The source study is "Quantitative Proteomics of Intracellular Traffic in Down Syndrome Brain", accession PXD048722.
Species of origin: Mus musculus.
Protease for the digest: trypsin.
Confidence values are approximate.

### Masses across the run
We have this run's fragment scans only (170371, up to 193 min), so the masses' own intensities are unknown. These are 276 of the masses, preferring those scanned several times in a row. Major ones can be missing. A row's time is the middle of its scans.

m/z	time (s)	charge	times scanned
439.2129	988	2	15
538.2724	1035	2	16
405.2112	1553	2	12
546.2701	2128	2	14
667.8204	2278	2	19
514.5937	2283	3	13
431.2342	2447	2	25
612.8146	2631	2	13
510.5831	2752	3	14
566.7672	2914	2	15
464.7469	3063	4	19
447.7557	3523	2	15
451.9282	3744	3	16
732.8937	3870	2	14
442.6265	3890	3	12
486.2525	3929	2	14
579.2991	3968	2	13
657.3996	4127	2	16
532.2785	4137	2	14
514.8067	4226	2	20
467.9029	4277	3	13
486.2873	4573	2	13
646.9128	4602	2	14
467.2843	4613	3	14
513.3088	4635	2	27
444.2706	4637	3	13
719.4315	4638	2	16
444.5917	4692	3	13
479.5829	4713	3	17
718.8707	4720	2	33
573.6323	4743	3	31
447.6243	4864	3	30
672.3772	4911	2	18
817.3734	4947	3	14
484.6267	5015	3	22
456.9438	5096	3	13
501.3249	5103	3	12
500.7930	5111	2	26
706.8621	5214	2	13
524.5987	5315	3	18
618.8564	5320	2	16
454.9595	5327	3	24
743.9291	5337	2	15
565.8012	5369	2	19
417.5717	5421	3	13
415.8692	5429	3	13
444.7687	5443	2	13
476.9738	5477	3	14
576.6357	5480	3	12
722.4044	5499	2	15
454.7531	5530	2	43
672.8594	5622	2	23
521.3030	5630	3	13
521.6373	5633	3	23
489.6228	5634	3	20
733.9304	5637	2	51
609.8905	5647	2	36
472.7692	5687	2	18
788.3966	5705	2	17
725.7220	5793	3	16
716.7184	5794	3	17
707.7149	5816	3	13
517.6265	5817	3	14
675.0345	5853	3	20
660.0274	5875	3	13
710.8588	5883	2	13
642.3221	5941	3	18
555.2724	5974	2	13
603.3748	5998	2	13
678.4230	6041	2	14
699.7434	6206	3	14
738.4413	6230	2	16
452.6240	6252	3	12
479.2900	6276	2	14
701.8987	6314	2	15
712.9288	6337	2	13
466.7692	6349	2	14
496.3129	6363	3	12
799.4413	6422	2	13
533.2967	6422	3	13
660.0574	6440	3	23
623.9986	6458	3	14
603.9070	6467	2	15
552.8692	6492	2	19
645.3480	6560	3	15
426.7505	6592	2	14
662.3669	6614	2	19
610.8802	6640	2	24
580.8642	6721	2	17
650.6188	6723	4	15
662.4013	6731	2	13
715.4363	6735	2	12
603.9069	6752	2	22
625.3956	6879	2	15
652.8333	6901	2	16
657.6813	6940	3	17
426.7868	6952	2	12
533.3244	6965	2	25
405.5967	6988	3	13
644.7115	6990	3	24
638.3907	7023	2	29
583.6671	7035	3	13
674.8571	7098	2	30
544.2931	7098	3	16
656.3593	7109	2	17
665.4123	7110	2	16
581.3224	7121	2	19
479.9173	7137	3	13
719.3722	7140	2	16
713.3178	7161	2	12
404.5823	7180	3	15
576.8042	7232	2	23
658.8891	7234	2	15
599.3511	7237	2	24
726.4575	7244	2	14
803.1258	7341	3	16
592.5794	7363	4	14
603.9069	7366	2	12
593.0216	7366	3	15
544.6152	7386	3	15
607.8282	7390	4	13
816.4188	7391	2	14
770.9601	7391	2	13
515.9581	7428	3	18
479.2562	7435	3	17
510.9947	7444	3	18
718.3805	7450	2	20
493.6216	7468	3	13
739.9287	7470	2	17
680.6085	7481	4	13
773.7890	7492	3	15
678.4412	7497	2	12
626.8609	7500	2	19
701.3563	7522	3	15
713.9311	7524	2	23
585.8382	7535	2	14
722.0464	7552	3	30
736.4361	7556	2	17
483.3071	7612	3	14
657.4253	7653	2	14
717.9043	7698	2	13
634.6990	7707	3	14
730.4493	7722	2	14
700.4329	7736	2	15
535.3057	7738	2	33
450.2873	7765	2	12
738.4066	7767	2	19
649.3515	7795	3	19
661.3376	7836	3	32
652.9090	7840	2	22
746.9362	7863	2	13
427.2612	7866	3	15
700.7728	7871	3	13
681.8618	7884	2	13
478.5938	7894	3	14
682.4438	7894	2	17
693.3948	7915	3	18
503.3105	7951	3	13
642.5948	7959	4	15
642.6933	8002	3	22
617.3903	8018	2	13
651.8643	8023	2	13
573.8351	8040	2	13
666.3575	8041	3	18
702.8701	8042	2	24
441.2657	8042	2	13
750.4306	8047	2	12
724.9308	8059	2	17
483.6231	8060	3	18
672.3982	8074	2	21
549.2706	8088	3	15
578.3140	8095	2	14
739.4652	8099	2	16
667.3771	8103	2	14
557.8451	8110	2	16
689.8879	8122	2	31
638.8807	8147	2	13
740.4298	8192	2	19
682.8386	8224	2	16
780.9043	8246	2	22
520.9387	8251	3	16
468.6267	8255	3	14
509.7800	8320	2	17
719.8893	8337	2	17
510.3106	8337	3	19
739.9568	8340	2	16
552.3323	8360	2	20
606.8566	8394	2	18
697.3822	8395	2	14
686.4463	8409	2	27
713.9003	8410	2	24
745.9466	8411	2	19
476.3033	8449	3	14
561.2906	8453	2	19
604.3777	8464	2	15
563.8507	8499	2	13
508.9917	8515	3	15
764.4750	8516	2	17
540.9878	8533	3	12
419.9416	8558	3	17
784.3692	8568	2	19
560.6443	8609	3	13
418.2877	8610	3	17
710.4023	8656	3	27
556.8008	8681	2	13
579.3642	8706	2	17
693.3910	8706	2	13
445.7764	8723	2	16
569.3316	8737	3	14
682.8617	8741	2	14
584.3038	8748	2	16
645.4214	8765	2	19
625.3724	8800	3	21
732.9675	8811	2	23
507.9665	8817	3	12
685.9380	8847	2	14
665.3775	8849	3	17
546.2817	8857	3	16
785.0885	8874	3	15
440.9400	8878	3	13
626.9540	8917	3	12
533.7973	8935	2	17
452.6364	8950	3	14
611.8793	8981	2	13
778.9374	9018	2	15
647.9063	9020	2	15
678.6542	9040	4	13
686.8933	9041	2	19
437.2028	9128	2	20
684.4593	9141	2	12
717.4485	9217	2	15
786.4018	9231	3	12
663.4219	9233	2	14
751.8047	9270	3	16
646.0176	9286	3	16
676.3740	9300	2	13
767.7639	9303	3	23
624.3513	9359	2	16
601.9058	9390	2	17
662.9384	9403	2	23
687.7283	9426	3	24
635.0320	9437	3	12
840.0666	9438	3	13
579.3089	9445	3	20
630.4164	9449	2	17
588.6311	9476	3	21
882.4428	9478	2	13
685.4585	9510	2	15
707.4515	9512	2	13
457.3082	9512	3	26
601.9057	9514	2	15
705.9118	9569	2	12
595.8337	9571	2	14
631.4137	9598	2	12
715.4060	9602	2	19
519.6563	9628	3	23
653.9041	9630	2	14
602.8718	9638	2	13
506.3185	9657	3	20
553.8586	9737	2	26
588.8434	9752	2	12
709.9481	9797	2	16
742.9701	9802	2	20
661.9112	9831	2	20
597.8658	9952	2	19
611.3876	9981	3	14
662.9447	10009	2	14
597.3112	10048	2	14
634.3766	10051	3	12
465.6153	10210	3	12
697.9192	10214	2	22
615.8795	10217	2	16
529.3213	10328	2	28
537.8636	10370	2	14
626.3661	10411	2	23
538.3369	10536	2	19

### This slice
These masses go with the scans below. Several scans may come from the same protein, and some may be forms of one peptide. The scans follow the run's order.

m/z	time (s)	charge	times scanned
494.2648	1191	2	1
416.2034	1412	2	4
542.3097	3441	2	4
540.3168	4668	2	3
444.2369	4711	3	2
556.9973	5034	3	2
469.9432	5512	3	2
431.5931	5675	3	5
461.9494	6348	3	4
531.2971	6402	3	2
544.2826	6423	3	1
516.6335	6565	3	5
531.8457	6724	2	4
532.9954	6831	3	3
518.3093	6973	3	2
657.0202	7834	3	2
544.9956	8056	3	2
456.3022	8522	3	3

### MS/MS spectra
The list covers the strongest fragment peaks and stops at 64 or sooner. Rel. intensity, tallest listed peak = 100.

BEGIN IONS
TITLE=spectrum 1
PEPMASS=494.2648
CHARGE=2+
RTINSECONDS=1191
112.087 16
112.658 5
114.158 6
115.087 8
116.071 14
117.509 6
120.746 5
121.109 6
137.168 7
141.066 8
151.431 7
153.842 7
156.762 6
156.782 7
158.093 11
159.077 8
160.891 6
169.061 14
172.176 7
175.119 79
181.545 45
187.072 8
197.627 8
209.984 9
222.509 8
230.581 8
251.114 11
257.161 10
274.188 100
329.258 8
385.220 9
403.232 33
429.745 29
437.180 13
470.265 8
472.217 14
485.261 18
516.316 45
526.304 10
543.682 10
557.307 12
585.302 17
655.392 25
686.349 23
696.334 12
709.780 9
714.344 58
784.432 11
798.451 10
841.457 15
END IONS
Candidate: EGERLEVR (prob. 0.99)
Peak annotations:
- y2, 274.19
- y1, 175.12
- b6, 714.34
- y4, 516.32
- y3, 403.23
- y7++, 429.75
- y5-NH3, 655.39
- a6, 686.35
- prec-H2O++, 485.26
- b5, 585.30
- imm(R-NH3), 112.09
- y7-NH3, 841.46
- b2-H2O, 169.06
- b4, 472.22
- b6-H2O, 696.33
- a5, 557.31
- y6-NH3, 784.43
- y1-NH3, 158.09
- y2-NH3, 257.16
- y3-H2O, 385.22
- b2, 187.07
- a2, 159.08

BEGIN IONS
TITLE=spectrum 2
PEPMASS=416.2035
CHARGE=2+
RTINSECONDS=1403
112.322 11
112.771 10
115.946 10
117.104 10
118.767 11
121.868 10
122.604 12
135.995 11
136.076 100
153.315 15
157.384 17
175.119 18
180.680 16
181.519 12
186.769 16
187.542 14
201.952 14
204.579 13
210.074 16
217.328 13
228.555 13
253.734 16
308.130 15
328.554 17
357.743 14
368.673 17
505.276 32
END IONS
Candidate: no reliable match

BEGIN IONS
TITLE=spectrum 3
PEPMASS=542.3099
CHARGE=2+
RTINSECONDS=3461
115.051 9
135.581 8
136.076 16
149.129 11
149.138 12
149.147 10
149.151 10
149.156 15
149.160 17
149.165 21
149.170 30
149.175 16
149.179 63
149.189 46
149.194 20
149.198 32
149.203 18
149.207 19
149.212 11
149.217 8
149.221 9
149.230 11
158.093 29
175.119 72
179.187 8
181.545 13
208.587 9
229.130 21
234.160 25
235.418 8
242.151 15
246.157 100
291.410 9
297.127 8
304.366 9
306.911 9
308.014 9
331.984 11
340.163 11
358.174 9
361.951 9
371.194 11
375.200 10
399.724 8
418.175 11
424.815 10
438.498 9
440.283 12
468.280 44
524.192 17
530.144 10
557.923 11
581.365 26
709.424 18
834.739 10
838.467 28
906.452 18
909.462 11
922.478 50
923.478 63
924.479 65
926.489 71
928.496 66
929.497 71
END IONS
Candidate: unassigned

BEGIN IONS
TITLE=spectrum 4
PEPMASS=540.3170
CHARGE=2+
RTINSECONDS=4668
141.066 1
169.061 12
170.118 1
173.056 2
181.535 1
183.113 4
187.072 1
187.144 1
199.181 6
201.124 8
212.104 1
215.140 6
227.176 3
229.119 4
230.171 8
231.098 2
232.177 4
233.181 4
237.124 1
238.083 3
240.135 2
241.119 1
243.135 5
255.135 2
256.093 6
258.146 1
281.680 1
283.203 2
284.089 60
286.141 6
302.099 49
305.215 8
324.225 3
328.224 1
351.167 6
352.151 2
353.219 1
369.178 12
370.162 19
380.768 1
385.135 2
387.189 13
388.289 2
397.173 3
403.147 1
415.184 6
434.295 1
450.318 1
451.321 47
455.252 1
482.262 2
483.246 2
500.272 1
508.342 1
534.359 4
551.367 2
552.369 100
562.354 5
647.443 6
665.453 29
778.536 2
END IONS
Candidate: EGDLLTK(+304.21) (prob. 0.98)
Peak annotations:
- y2, 552.37
- b3-H2O, 284.09
- b3, 302.10
- y1, 451.32
- y3, 665.45
- a4, 387.19
- b2-H2O, 169.06
- int DL-CO, 201.12
- cleaved tag, 305.22
- int LL-CO, 199.18
- y3-H2O, 647.44
- int GDL, 286.14
- int LT, 215.14
- b4, 415.18
- y2-H2O, 534.36
- int DL, 229.12
- b4-H2O, 397.17
- int LL, 227.18
- y4, 778.54
- int GD, 173.06
- b2, 187.07
- y4-H2O++, 380.77
- y1-NH3, 434.30
- int LT-CO, 187.14
- int LLT, 328.22

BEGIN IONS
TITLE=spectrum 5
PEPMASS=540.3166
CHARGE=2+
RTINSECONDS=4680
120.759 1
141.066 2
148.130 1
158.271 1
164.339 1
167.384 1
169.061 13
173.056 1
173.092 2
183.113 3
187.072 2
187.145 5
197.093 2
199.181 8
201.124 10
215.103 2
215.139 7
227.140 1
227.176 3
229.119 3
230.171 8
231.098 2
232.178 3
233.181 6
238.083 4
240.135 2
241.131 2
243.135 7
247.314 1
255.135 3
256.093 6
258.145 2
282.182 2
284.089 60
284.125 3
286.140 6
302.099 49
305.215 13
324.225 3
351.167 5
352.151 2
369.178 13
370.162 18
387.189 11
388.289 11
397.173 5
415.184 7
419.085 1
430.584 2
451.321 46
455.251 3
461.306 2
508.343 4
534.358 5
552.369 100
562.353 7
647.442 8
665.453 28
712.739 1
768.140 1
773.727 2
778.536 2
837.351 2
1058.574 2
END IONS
The same precursor as scan 4 and at about the same time. The peaks in common include that scan's b2, b3, b4, y1, y2, y3 and y4.
Candidate: EGDLLTK(+304.21) (prob. 0.98)
Peak annotations:
- y2, 552.37
- b3-H2O, 284.09
- b3, 302.10
- y1, 451.32
- y3, 665.45
- cleaved tag, 305.22
- b2-H2O, 169.06
- a4, 387.19
- int DL-CO, 201.12
- y3-H2O, 647.44
- int LL-CO, 199.18
- b4, 415.18
- int LT, 215.14
- int GDL, 286.14
- int LT-CO, 187.15
- y2-H2O, 534.36
- b4-H2O, 397.17
- int DL, 229.12
- int LL, 227.18
- b2, 187.07
- y4, 778.54
- int GD, 173.06

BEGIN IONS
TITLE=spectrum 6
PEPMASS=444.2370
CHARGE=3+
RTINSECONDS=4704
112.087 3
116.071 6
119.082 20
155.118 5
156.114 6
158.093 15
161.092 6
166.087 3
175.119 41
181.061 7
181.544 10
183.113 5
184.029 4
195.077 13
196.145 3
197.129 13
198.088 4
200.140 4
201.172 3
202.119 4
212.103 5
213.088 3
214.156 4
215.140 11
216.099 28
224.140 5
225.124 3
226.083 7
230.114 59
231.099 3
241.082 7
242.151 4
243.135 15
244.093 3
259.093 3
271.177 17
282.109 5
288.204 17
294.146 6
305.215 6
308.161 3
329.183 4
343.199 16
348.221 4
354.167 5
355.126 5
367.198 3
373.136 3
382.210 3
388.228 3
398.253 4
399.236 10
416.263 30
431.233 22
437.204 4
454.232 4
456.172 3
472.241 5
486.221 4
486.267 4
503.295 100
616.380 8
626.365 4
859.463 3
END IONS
Candidate: TQLEENISQLR (prob. 0.99)
Peak annotations:
- y4, 503.30
- b2, 230.11
- y1, 175.12
- y3, 416.26
- int SQ, 216.10
- y2, 288.20
- y2-NH3, 271.18
- b3, 343.20
- y1-NH3, 158.09
- int LE, 243.14
- int LE-CO, 215.14
- y3-NH3, 399.24
- y5, 616.38
- int EN-H2O, 226.08
- int EE-H2O, 241.08
- b2-H2O, 212.10
- b4, 472.24
- int EEN-H2O, 355.13
- int ISQ, 329.18
- int SQ-H2O, 198.09
- y3-H2O, 398.25
- int QL, 242.15
- a2, 202.12
- y4-NH3, 486.27
- int LEEN, 486.22
- b4-H2O, 454.23
- int QL-CO, 214.16
- int EE, 259.09
- int EEN, 373.14
- b2-NH3, 213.09
- int LE-H2O, 225.12
- y7, 859.46
- imm(R-NH3), 112.09
- int EN, 244.09
- int EE-CO, 231.10

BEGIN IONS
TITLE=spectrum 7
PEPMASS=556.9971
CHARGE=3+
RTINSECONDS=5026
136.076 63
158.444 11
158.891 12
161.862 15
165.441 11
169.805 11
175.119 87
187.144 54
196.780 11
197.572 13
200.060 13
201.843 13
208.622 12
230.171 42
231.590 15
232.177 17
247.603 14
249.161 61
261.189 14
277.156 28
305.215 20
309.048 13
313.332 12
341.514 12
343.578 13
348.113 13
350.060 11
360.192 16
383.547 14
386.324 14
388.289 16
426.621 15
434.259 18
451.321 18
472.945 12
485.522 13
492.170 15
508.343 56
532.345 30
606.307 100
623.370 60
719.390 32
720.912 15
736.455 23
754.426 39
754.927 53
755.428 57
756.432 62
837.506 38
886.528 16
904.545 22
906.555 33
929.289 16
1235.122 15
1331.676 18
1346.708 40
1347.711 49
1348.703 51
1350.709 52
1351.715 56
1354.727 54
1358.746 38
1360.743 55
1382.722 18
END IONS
Candidate: (+304.21)-EGDLLTK(+304.21)ER (prob. 0.99)
Peak annotations:
- b3, 606.31
- y1, 175.12
- y4, 837.51
- b4, 719.39
- y6++, 532.35
- cleaved tag, 305.22
- b1, 434.26

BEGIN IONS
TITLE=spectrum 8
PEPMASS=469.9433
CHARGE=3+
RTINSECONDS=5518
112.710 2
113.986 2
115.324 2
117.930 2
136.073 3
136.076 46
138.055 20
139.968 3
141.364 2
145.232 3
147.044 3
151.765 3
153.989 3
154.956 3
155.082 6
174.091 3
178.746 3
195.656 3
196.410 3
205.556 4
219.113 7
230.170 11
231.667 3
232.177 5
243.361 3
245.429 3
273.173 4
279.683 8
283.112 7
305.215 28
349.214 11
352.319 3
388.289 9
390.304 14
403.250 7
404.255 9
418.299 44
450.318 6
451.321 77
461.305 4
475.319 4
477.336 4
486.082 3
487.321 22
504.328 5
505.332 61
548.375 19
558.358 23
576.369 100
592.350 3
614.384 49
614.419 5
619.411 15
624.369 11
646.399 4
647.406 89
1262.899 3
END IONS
Candidate: (+304.21)-ISAAM(+15.99)YK(+304.21) (prob. 0.99)
Peak annotations:
- b3, 576.37
- b4, 647.41
- y1, 451.32
- b2, 505.33
- y2, 614.38
- imm(Y), 136.08
- b1, 418.30
- cleaved tag, 305.22
- b3-H2O, 558.36
- b2-H2O, 487.32
- a3, 548.38
- a4, 619.41
- a1, 390.30
- a2, 477.34

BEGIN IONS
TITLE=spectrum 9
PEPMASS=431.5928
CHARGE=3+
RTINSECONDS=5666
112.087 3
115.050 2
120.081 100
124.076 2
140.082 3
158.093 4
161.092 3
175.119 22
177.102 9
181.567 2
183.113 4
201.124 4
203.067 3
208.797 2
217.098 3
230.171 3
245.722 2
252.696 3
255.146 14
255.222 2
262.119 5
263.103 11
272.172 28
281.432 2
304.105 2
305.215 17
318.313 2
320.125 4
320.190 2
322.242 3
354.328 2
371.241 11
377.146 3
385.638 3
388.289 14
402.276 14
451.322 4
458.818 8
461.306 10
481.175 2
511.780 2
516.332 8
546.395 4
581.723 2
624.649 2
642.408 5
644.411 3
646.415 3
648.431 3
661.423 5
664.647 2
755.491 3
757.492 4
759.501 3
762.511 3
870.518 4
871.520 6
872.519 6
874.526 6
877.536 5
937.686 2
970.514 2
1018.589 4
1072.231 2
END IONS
Candidate: GGFDIK(+304.21)VPR (prob. 0.99)
Peak annotations:
- imm(F), 120.08
- y2, 272.17
- y1, 175.12
- cleaved tag, 305.22
- y4++, 402.28
- y2-NH3, 255.15
- y3, 371.24
- int FD, 263.10
- y6++, 516.33
- y5++, 458.82
- int DIK(+304.21), 661.42
- b3, 262.12
- int GFD, 320.13
- int IK(+304.21), 546.40
- y1-NH3, 158.09
- b4, 377.15
- imm(R-NH3), 112.09
- b2, 115.05

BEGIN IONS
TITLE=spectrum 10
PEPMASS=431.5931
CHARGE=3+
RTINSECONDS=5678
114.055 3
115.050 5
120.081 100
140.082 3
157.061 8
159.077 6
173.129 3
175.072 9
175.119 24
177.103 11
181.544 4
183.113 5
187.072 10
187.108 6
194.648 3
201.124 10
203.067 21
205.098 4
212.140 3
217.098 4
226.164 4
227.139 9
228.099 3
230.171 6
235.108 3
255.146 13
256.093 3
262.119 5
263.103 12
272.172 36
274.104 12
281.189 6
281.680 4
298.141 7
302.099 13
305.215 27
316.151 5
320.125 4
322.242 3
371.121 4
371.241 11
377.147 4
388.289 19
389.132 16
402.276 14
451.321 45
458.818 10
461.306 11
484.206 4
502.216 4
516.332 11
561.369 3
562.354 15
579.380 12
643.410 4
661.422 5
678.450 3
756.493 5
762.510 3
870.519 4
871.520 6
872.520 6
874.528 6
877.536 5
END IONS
Same precursor as scan 9 and at about the same time. Recurring here: that scan's b3, b4, y1, y2, y3, y4++, y5++ and y6++.
Candidate: GGFDIK(+304.21)VPR (prob. 0.99)
Peak annotations:
- imm(F), 120.08
- y2, 272.17
- cleaved tag, 305.22
- y1, 175.12
- y4++, 402.28
- y2-NH3, 255.15
- y3, 371.24
- y6++, 516.33
- y5++, 458.82
- int DIK(+304.21), 661.42
- b3, 262.12
- b2, 115.05
- b4, 377.15
- int GFD, 320.13

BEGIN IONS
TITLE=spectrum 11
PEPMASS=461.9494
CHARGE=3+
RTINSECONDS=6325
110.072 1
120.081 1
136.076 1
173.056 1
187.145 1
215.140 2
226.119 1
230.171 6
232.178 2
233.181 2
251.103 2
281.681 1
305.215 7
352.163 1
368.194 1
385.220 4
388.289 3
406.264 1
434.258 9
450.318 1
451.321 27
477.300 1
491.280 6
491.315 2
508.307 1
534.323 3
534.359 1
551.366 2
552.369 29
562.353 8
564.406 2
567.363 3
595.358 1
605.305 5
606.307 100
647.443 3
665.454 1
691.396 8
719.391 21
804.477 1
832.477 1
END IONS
Compared with scan 4, the neutral mass is about 304.21 Da heavier. Shared peaks include that scan's y1, y2 and y3. Shifted by that mass: scan 4's b2 to 491.28, b3 to 606.31, b4 to 719.39.
Candidate: (+304.21)-EGDLLTK(+304.21) (prob. 0.99)
Peak annotations:
- b3, 606.31
- y2, 552.37
- y1, 451.32
- b4, 719.39
- b1, 434.26
- a4, 691.40
- cleaved tag, 305.22
- b2, 491.28
- y3-H2O, 647.44
- int LT, 215.14
- a1, 406.26
- y3, 665.45
- y2-H2O, 534.36
- int LT-CO, 187.15
- a5, 804.48
- int GD, 173.06
- b5, 832.48

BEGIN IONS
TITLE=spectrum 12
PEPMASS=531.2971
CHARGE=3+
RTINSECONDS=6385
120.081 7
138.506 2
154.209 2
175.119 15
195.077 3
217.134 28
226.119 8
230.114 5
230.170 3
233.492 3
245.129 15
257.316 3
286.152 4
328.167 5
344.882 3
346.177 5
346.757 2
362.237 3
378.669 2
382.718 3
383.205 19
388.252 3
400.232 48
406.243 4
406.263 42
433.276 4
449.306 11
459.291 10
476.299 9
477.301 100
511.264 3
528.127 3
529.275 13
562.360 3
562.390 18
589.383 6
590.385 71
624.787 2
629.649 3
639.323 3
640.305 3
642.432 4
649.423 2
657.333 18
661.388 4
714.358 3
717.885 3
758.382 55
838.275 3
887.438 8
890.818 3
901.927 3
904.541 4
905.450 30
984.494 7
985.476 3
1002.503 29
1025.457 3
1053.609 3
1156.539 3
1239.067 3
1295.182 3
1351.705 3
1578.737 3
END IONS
Candidate: (+304.21)-TAIPFTQEPQR (prob. 0.99)
Peak annotations:
- b2, 477.30
- b3, 590.39
- y6, 758.38
- y3, 400.23
- b1, 406.26
- y7, 905.45
- y8, 1002.50
- int PF-CO, 217.13
- y3-NH3, 383.21
- y5, 657.33
- a3, 562.39
- y1, 175.12
- int PF, 245.13
- y4, 529.28
- a2, 449.31
- b2-H2O, 459.29
- int PQ, 226.12
- y7-H2O, 887.44
- y8-H2O, 984.49
- imm(F), 120.08
- int PFT, 346.18
- int TQ, 230.11
- int PFT-H2O, 328.17
- y2-NH3, 286.15
- y8-NH3, 985.48
- y5-NH3, 640.31
- y5-H2O, 639.32
- y4-H2O, 511.26

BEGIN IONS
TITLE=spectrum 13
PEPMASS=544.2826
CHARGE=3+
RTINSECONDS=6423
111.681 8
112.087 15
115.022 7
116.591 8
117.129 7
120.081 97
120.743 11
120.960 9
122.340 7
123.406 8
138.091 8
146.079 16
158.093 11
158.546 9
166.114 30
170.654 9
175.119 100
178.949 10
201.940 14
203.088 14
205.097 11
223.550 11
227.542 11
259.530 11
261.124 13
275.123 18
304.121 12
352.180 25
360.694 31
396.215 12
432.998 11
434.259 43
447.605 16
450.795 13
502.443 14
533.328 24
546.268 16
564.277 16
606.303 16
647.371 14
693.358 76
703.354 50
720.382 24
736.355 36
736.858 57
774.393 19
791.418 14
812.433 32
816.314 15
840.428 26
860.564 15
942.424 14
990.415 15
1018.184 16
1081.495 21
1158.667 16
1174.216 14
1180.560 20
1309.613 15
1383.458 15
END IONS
Candidate: (+304.21)-EVCGFAPYERR (prob. 0.99)
Peak annotations:
- y1, 175.12
- imm(F), 120.08
- b4, 693.36
- y5-NH3, 703.35
- b1, 434.26
- a5, 812.43
- y5++, 360.69
- y2++, 166.11
- b5, 840.43
- y5-NH3++, 352.18
- b2, 533.33
- y5, 720.38
- y9-NH3, 1081.50
- y10-NH3, 1180.56
- y6-NH3, 774.39
- y4-NH3, 606.30
- int PYER, 546.27
- imm(R-NH3), 112.09
- y6, 791.42
- int PY, 261.12
- y6++, 396.22
- y1-NH3, 158.09
- int GF, 205.10

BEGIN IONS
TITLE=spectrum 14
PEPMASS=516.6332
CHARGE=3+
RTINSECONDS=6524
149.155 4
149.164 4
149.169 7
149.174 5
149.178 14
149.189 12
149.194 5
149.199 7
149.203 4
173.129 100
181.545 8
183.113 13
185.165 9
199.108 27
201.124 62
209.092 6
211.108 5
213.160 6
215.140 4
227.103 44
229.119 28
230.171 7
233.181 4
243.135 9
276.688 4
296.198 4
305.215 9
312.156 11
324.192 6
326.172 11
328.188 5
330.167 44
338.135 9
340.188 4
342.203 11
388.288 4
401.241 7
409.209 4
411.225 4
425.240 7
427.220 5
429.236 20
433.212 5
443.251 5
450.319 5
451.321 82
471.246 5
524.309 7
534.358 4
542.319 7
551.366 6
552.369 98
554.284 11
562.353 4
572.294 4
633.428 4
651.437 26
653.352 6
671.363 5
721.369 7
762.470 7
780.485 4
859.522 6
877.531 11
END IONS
Candidate: TVEVLEPEVTK(+304.21) (prob. 0.99)
Peak annotations:
- a2, 173.13
- y2, 552.37
- y1, 451.32
- b2, 201.12
- int EP, 227.10
- b3, 330.17
- int VE, 229.12
- int EP-CO, 199.11
- y3, 651.44
- b4, 429.24
- b2-H2O, 183.11
- int PEV, 326.17
- b3-H2O, 312.16
- y5, 877.53
- int EVL, 342.20
- cleaved tag, 305.22
- int VL-CO, 185.17
- int LE, 243.14
- b5, 542.32
- y4-H2O, 762.47
- b5-H2O, 524.31
- a4, 401.24
- int EP-H2O, 209.09
- b6-H2O, 653.35
- int EVL-H2O, 324.19
- y5-H2O, 859.52
- int VL, 213.16
- int VEV, 328.19
- int EVLE, 471.25
- int PEVT, 427.22
- int VE-H2O, 211.11
- b6, 671.36
- b4-H2O, 411.23
- y2++, 276.69
- y4, 780.49
- int LE-CO, 215.14
- int LEP, 340.19
- y3-H2O, 633.43
- y2-H2O, 534.36

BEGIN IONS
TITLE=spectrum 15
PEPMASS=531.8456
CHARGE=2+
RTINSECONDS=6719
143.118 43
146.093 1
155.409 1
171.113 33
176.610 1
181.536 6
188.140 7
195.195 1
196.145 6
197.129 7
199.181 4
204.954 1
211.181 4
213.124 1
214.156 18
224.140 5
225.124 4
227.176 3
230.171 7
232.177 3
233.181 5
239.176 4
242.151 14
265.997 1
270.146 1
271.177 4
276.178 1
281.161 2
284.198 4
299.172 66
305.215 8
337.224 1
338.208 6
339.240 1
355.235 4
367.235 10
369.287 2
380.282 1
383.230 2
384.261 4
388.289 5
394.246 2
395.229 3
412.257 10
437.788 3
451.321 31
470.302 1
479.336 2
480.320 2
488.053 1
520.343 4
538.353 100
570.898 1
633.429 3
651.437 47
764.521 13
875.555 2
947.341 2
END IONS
Candidate: GLQLLSK(+304.21) (prob. 0.98)
Peak annotations:
- y2, 538.35
- b3, 299.17
- y3, 651.44
- a2, 143.12
- b2, 171.11
- y1, 451.32
- int LQ-CO, 214.16
- int LQ, 242.15
- y4, 764.52
- b4, 412.26
- cleaved tag, 305.22
- int LQL, 355.24
- int LL-CO, 199.18
- y2-H2O, 520.34
- a3, 271.18
- a4, 384.26
- int LL, 227.18
- b4-NH3, 395.23
- y3-H2O, 633.43
- y5-H2O++, 437.79
- y5-NH3, 875.56
- b4-H2O, 394.25
- b3-H2O, 281.16

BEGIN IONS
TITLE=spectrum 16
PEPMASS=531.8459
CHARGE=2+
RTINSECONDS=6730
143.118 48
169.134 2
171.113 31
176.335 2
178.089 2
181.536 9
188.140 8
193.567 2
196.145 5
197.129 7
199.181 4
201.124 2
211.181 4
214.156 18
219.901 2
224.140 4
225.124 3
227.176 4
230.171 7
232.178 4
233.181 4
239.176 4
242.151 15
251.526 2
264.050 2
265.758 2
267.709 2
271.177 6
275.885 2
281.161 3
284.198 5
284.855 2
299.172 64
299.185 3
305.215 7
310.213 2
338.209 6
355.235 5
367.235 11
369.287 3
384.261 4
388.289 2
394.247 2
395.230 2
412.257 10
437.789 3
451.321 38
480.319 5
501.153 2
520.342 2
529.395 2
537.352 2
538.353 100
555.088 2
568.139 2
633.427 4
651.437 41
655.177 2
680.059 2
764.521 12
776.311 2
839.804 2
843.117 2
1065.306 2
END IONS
The same precursor as scan 15 and at about the same time. The peaks in common include scan 15's b2, b3, b4, y1, y2, y3 and y4.
Candidate: GLQLLSK(+304.21) (prob. 0.98)
Peak annotations:
- y2, 538.35
- b3, 299.17
- a2, 143.12
- y3, 651.44
- y1, 451.32
- b2, 171.11
- int LQ-CO, 214.16
- int LQ, 242.15
- y4, 764.52
- b4, 412.26
- cleaved tag, 305.22
- a3, 271.18
- int LQL, 355.24
- y3-H2O, 633.43
- int LL-CO, 199.18
- a4, 384.26
- int LL, 227.18
- b3-H2O, 281.16
- y5-H2O++, 437.79
- y2-H2O, 520.34
- b4-NH3, 395.23
- int LS, 201.12
- b4-H2O, 394.25

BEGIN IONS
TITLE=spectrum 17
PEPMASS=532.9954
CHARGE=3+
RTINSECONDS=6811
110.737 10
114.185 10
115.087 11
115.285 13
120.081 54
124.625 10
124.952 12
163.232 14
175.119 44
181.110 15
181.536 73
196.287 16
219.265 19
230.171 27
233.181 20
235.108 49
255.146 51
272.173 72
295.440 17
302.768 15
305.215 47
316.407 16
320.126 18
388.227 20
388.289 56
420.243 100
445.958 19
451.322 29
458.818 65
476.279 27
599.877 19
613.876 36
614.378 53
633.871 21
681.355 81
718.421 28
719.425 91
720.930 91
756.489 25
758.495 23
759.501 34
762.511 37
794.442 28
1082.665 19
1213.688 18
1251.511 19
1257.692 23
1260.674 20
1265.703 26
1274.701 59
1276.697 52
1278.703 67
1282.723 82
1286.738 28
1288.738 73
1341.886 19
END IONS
Relative to scan 10, this peptide measures about 304.21 Da heavier. Recurring here: scan 10's y1, y2 and y5++. Moved by the same mass: scan 10's b4 to 681.36.
Candidate: (+304.21)-GGFDIK(+304.21)VPR (prob. 0.98)
Peak annotations:
- b4, 681.36
- y2, 272.17
- y5++, 458.82
- imm(F), 120.08
- b6++ iso1, 614.38
- y2-NH3, 255.15
- cleaved tag, 305.22
- y1, 175.12
- b6++, 613.88
- b5, 794.44
- int GFD, 320.13

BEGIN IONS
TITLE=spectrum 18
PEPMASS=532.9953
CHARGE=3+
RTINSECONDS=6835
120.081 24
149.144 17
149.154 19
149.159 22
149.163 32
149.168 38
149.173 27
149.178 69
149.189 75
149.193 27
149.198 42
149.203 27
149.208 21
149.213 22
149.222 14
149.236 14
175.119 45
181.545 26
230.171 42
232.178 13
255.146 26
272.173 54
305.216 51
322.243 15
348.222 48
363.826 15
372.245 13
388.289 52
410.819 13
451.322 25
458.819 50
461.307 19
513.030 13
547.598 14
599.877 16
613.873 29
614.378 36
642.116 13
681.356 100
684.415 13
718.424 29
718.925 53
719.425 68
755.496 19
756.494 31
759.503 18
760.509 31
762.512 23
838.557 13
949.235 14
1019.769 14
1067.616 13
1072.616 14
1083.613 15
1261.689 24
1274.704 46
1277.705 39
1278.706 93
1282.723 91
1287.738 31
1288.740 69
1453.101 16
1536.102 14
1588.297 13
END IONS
Same precursor as scan 17 and at about the same time. Recurring here: that scan's b4, b6++, y1, y2 and y5++.
Candidate: (+304.21)-GGFDIK(+304.21)VPR (prob. 0.95)
Peak annotations:
- b4, 681.36
- y2, 272.17
- cleaved tag, 305.22
- y5++, 458.82
- y1, 175.12
- b6++ iso1, 614.38
- b6++, 613.87
- y2-NH3, 255.15
- imm(F), 120.08

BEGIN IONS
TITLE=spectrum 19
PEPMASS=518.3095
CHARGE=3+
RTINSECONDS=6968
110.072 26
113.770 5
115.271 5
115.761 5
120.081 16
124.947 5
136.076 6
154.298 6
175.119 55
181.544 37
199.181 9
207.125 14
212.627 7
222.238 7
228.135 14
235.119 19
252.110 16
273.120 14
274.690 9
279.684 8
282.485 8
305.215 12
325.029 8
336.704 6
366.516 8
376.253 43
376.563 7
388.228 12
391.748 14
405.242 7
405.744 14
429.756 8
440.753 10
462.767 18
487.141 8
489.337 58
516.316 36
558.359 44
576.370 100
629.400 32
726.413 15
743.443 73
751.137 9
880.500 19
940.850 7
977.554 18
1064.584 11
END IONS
Candidate: (+304.21)-ALSPHNILLDR (prob. 0.99)
Peak annotations:
- b3, 576.37
- y6, 743.44
- b2, 489.34
- y1, 175.12
- b3-H2O, 558.36
- b1, 376.25
- y4, 516.32
- y5, 629.40
- imm(H), 110.07
- int PH, 235.12
- y7, 880.50
- b6++, 462.77
- y8, 977.55
- int HN, 252.11
- y6-NH3, 726.41
- y2-NH3, 273.12
- int NI, 228.14
- int PH-CO, 207.13
- b5++, 405.74
- cleaved tag, 305.22
- y9, 1064.58
- y7++, 440.75

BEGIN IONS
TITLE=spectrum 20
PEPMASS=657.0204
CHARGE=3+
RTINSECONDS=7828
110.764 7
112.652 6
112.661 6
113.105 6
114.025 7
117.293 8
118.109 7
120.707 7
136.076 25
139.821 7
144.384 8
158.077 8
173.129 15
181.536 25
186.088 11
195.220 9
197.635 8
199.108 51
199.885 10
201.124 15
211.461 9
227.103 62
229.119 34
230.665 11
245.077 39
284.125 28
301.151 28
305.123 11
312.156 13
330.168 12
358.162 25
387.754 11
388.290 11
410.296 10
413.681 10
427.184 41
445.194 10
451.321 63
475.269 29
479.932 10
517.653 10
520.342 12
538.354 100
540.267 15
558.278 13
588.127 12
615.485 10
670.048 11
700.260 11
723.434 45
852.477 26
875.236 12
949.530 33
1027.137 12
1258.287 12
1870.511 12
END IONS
Candidate: IDELSLYSVPEGQSK(+304.21) (prob. 0.95); else IDESLLYSVPEGQSK(+304.21) (prob. 0.05)
Two adjacent residues could be the other way round.
Peak annotations under the best match:
- y2, 538.35
- y1, 451.32
- int PE, 227.10
- int PE-CO, 199.11
- y4, 723.43
- int DE, 245.08
- b2, 229.12
- y6, 949.53
- y6++, 475.27
- int PEG, 284.13
- y5, 852.48
- b3, 358.16
- imm(Y), 136.08
- b5-H2O, 540.27
- a2, 201.12
- b5, 558.28
- y2-H2O, 520.34
- a3, 330.17
- int GQ, 186.09
- int DELS, 445.19

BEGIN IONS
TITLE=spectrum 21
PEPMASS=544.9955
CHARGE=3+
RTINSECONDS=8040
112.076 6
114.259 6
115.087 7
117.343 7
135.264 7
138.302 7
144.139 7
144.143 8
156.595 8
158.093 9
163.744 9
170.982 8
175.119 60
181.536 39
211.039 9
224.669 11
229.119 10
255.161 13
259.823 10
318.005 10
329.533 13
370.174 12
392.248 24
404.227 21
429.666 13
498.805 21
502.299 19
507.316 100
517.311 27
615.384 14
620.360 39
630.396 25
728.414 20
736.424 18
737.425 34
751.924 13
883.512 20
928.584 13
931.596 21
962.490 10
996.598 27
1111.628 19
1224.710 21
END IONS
Candidate: (+304.21)-SIDLNRLITQR (prob. 0.99)
Peak annotations:
- y8++, 507.32
- y1, 175.12
- b3, 620.36
- y8-NH3, 996.60
- y4, 517.31
- y5, 630.40
- b1, 392.25
- y8-NH3++, 498.81
- y10-NH3, 1224.71
- y3, 404.23
- y7-NH3, 883.51
- y9-NH3, 1111.63
- b6++, 502.30
- b8++, 615.38
- int ID, 229.12
- y1-NH3, 158.09

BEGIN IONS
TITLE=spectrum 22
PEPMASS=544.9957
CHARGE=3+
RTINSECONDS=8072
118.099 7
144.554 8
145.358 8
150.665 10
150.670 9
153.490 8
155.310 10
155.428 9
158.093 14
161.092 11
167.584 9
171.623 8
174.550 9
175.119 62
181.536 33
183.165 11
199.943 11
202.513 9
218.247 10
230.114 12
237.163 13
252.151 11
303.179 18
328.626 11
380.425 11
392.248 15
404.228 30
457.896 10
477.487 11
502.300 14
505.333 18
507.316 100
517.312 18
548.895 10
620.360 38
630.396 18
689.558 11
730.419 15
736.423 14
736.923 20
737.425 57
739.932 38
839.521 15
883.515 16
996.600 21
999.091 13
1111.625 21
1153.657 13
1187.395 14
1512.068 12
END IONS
Same precursor as scan 21. Recurring here: scan 21's b1, b3, b6++, y1, y3, y4, y5 and y8++.
Candidate: (+304.21)-SIDLNRLITQR (prob. 0.99)
Peak annotations:
- y8++, 507.32
- y1, 175.12
- b3, 620.36
- y3, 404.23
- y8-NH3, 996.60
- y9-NH3, 1111.63
- b2, 505.33
- y4, 517.31
- y5, 630.40
- y2, 303.18
- y7-NH3, 883.52
- b1, 392.25
- b6++, 502.30
- y1-NH3, 158.09
- int TQ, 230.11

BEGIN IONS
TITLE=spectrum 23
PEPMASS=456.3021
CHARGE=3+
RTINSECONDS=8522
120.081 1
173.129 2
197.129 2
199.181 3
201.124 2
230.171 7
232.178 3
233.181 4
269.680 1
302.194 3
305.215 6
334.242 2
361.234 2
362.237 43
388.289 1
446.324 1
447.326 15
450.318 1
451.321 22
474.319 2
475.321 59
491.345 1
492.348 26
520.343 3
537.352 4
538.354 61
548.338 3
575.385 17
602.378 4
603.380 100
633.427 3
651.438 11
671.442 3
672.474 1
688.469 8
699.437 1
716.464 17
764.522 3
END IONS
Against scan 16, this peptide measures about 304.21 Da heavier. Shared peaks include that scan's y1, y2, y3 and y4. Moved by the same mass: that scan's b2 to 475.32, b3 to 603.38, b4 to 716.46.
Candidate: (+304.21)-GLQLLSK(+304.21) (prob. 0.99)
Peak annotations:
- b3, 603.38
- y2, 538.35
- b2, 475.32
- b1, 362.24
- y1, 451.32
- a3, 575.39
- b4, 716.46
- a2, 447.33
- y3, 651.44
- a4, 688.47
- cleaved tag, 305.22
- y2-H2O, 520.34
- y4, 764.52
- y3-H2O, 633.43
- a1, 334.24
- int LS-CO, 173.13
- int LS, 201.12
- b4-NH3, 699.44
- y2++, 269.68

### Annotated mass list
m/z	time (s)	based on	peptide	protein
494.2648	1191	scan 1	EGERLEVR	Cyfip2
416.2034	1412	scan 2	not assigned	-
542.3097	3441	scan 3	not assigned	-
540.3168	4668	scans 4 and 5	EGDLLTK(+304.21)	Cyfip2 (or a close relative)
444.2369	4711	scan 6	TQLEENISQLR	Apoo
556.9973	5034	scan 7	(+304.21)-EGDLLTK(+304.21)ER	Cyfip2 (or a close relative)
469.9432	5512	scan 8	(+304.21)-ISAAM(+15.99)YK(+304.21)	Cyfip2
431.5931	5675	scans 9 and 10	GGFDIK(+304.21)VPR	Cyfip2
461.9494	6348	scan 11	(+304.21)-EGDLLTK(+304.21)	Cyfip2 (or a close relative)
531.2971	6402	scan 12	(+304.21)-TAIPFTQEPQR	Cyfip2
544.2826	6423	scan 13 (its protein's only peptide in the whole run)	(+304.21)-EVCGFAPYERR	Rpl36 (rests on one peptide)
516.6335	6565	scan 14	TVEVLEPEVTK(+304.21)	Cyfip2 (or a close relative)
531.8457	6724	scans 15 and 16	GLQLLSK(+304.21)	Cyfip2
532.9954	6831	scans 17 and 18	(+304.21)-GGFDIK(+304.21)VPR	Cyfip2
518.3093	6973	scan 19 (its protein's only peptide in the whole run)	(+304.21)-ALSPHNILLDR	Tbck (rests on one peptide)
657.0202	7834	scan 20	IDELSLYSVPEGQSK(+304.21)	Apoo
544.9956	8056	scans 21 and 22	(+304.21)-SIDLNRLITQR	Cyfip2 (or a close relative)
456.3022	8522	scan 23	(+304.21)-GLQLLSK(+304.21)	Cyfip2

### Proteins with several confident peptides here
- Scans 1, 4, 5, 7, 8, 9, 10, 11, 12, 14, 15, 16, 17, 18, 21, 22 and 23: 9 peptides of Cytoplasmic FMR1-interacting protein 2 (Cyfip2, Q5SQX6). These scans cover residues 111-121, 396-402, 540-548, 760-777, 866-876, 1038-1045 and 1076-1084 of its 1253 residues. 4 of the peptides could also come from a close relative.
- Scans 6 and 20: 2 peptides of MICOS complex subunit Mic26 (Apoo, Q9DCZ4). These scans cover residues 37-51 and 58-68 of its 198 residues.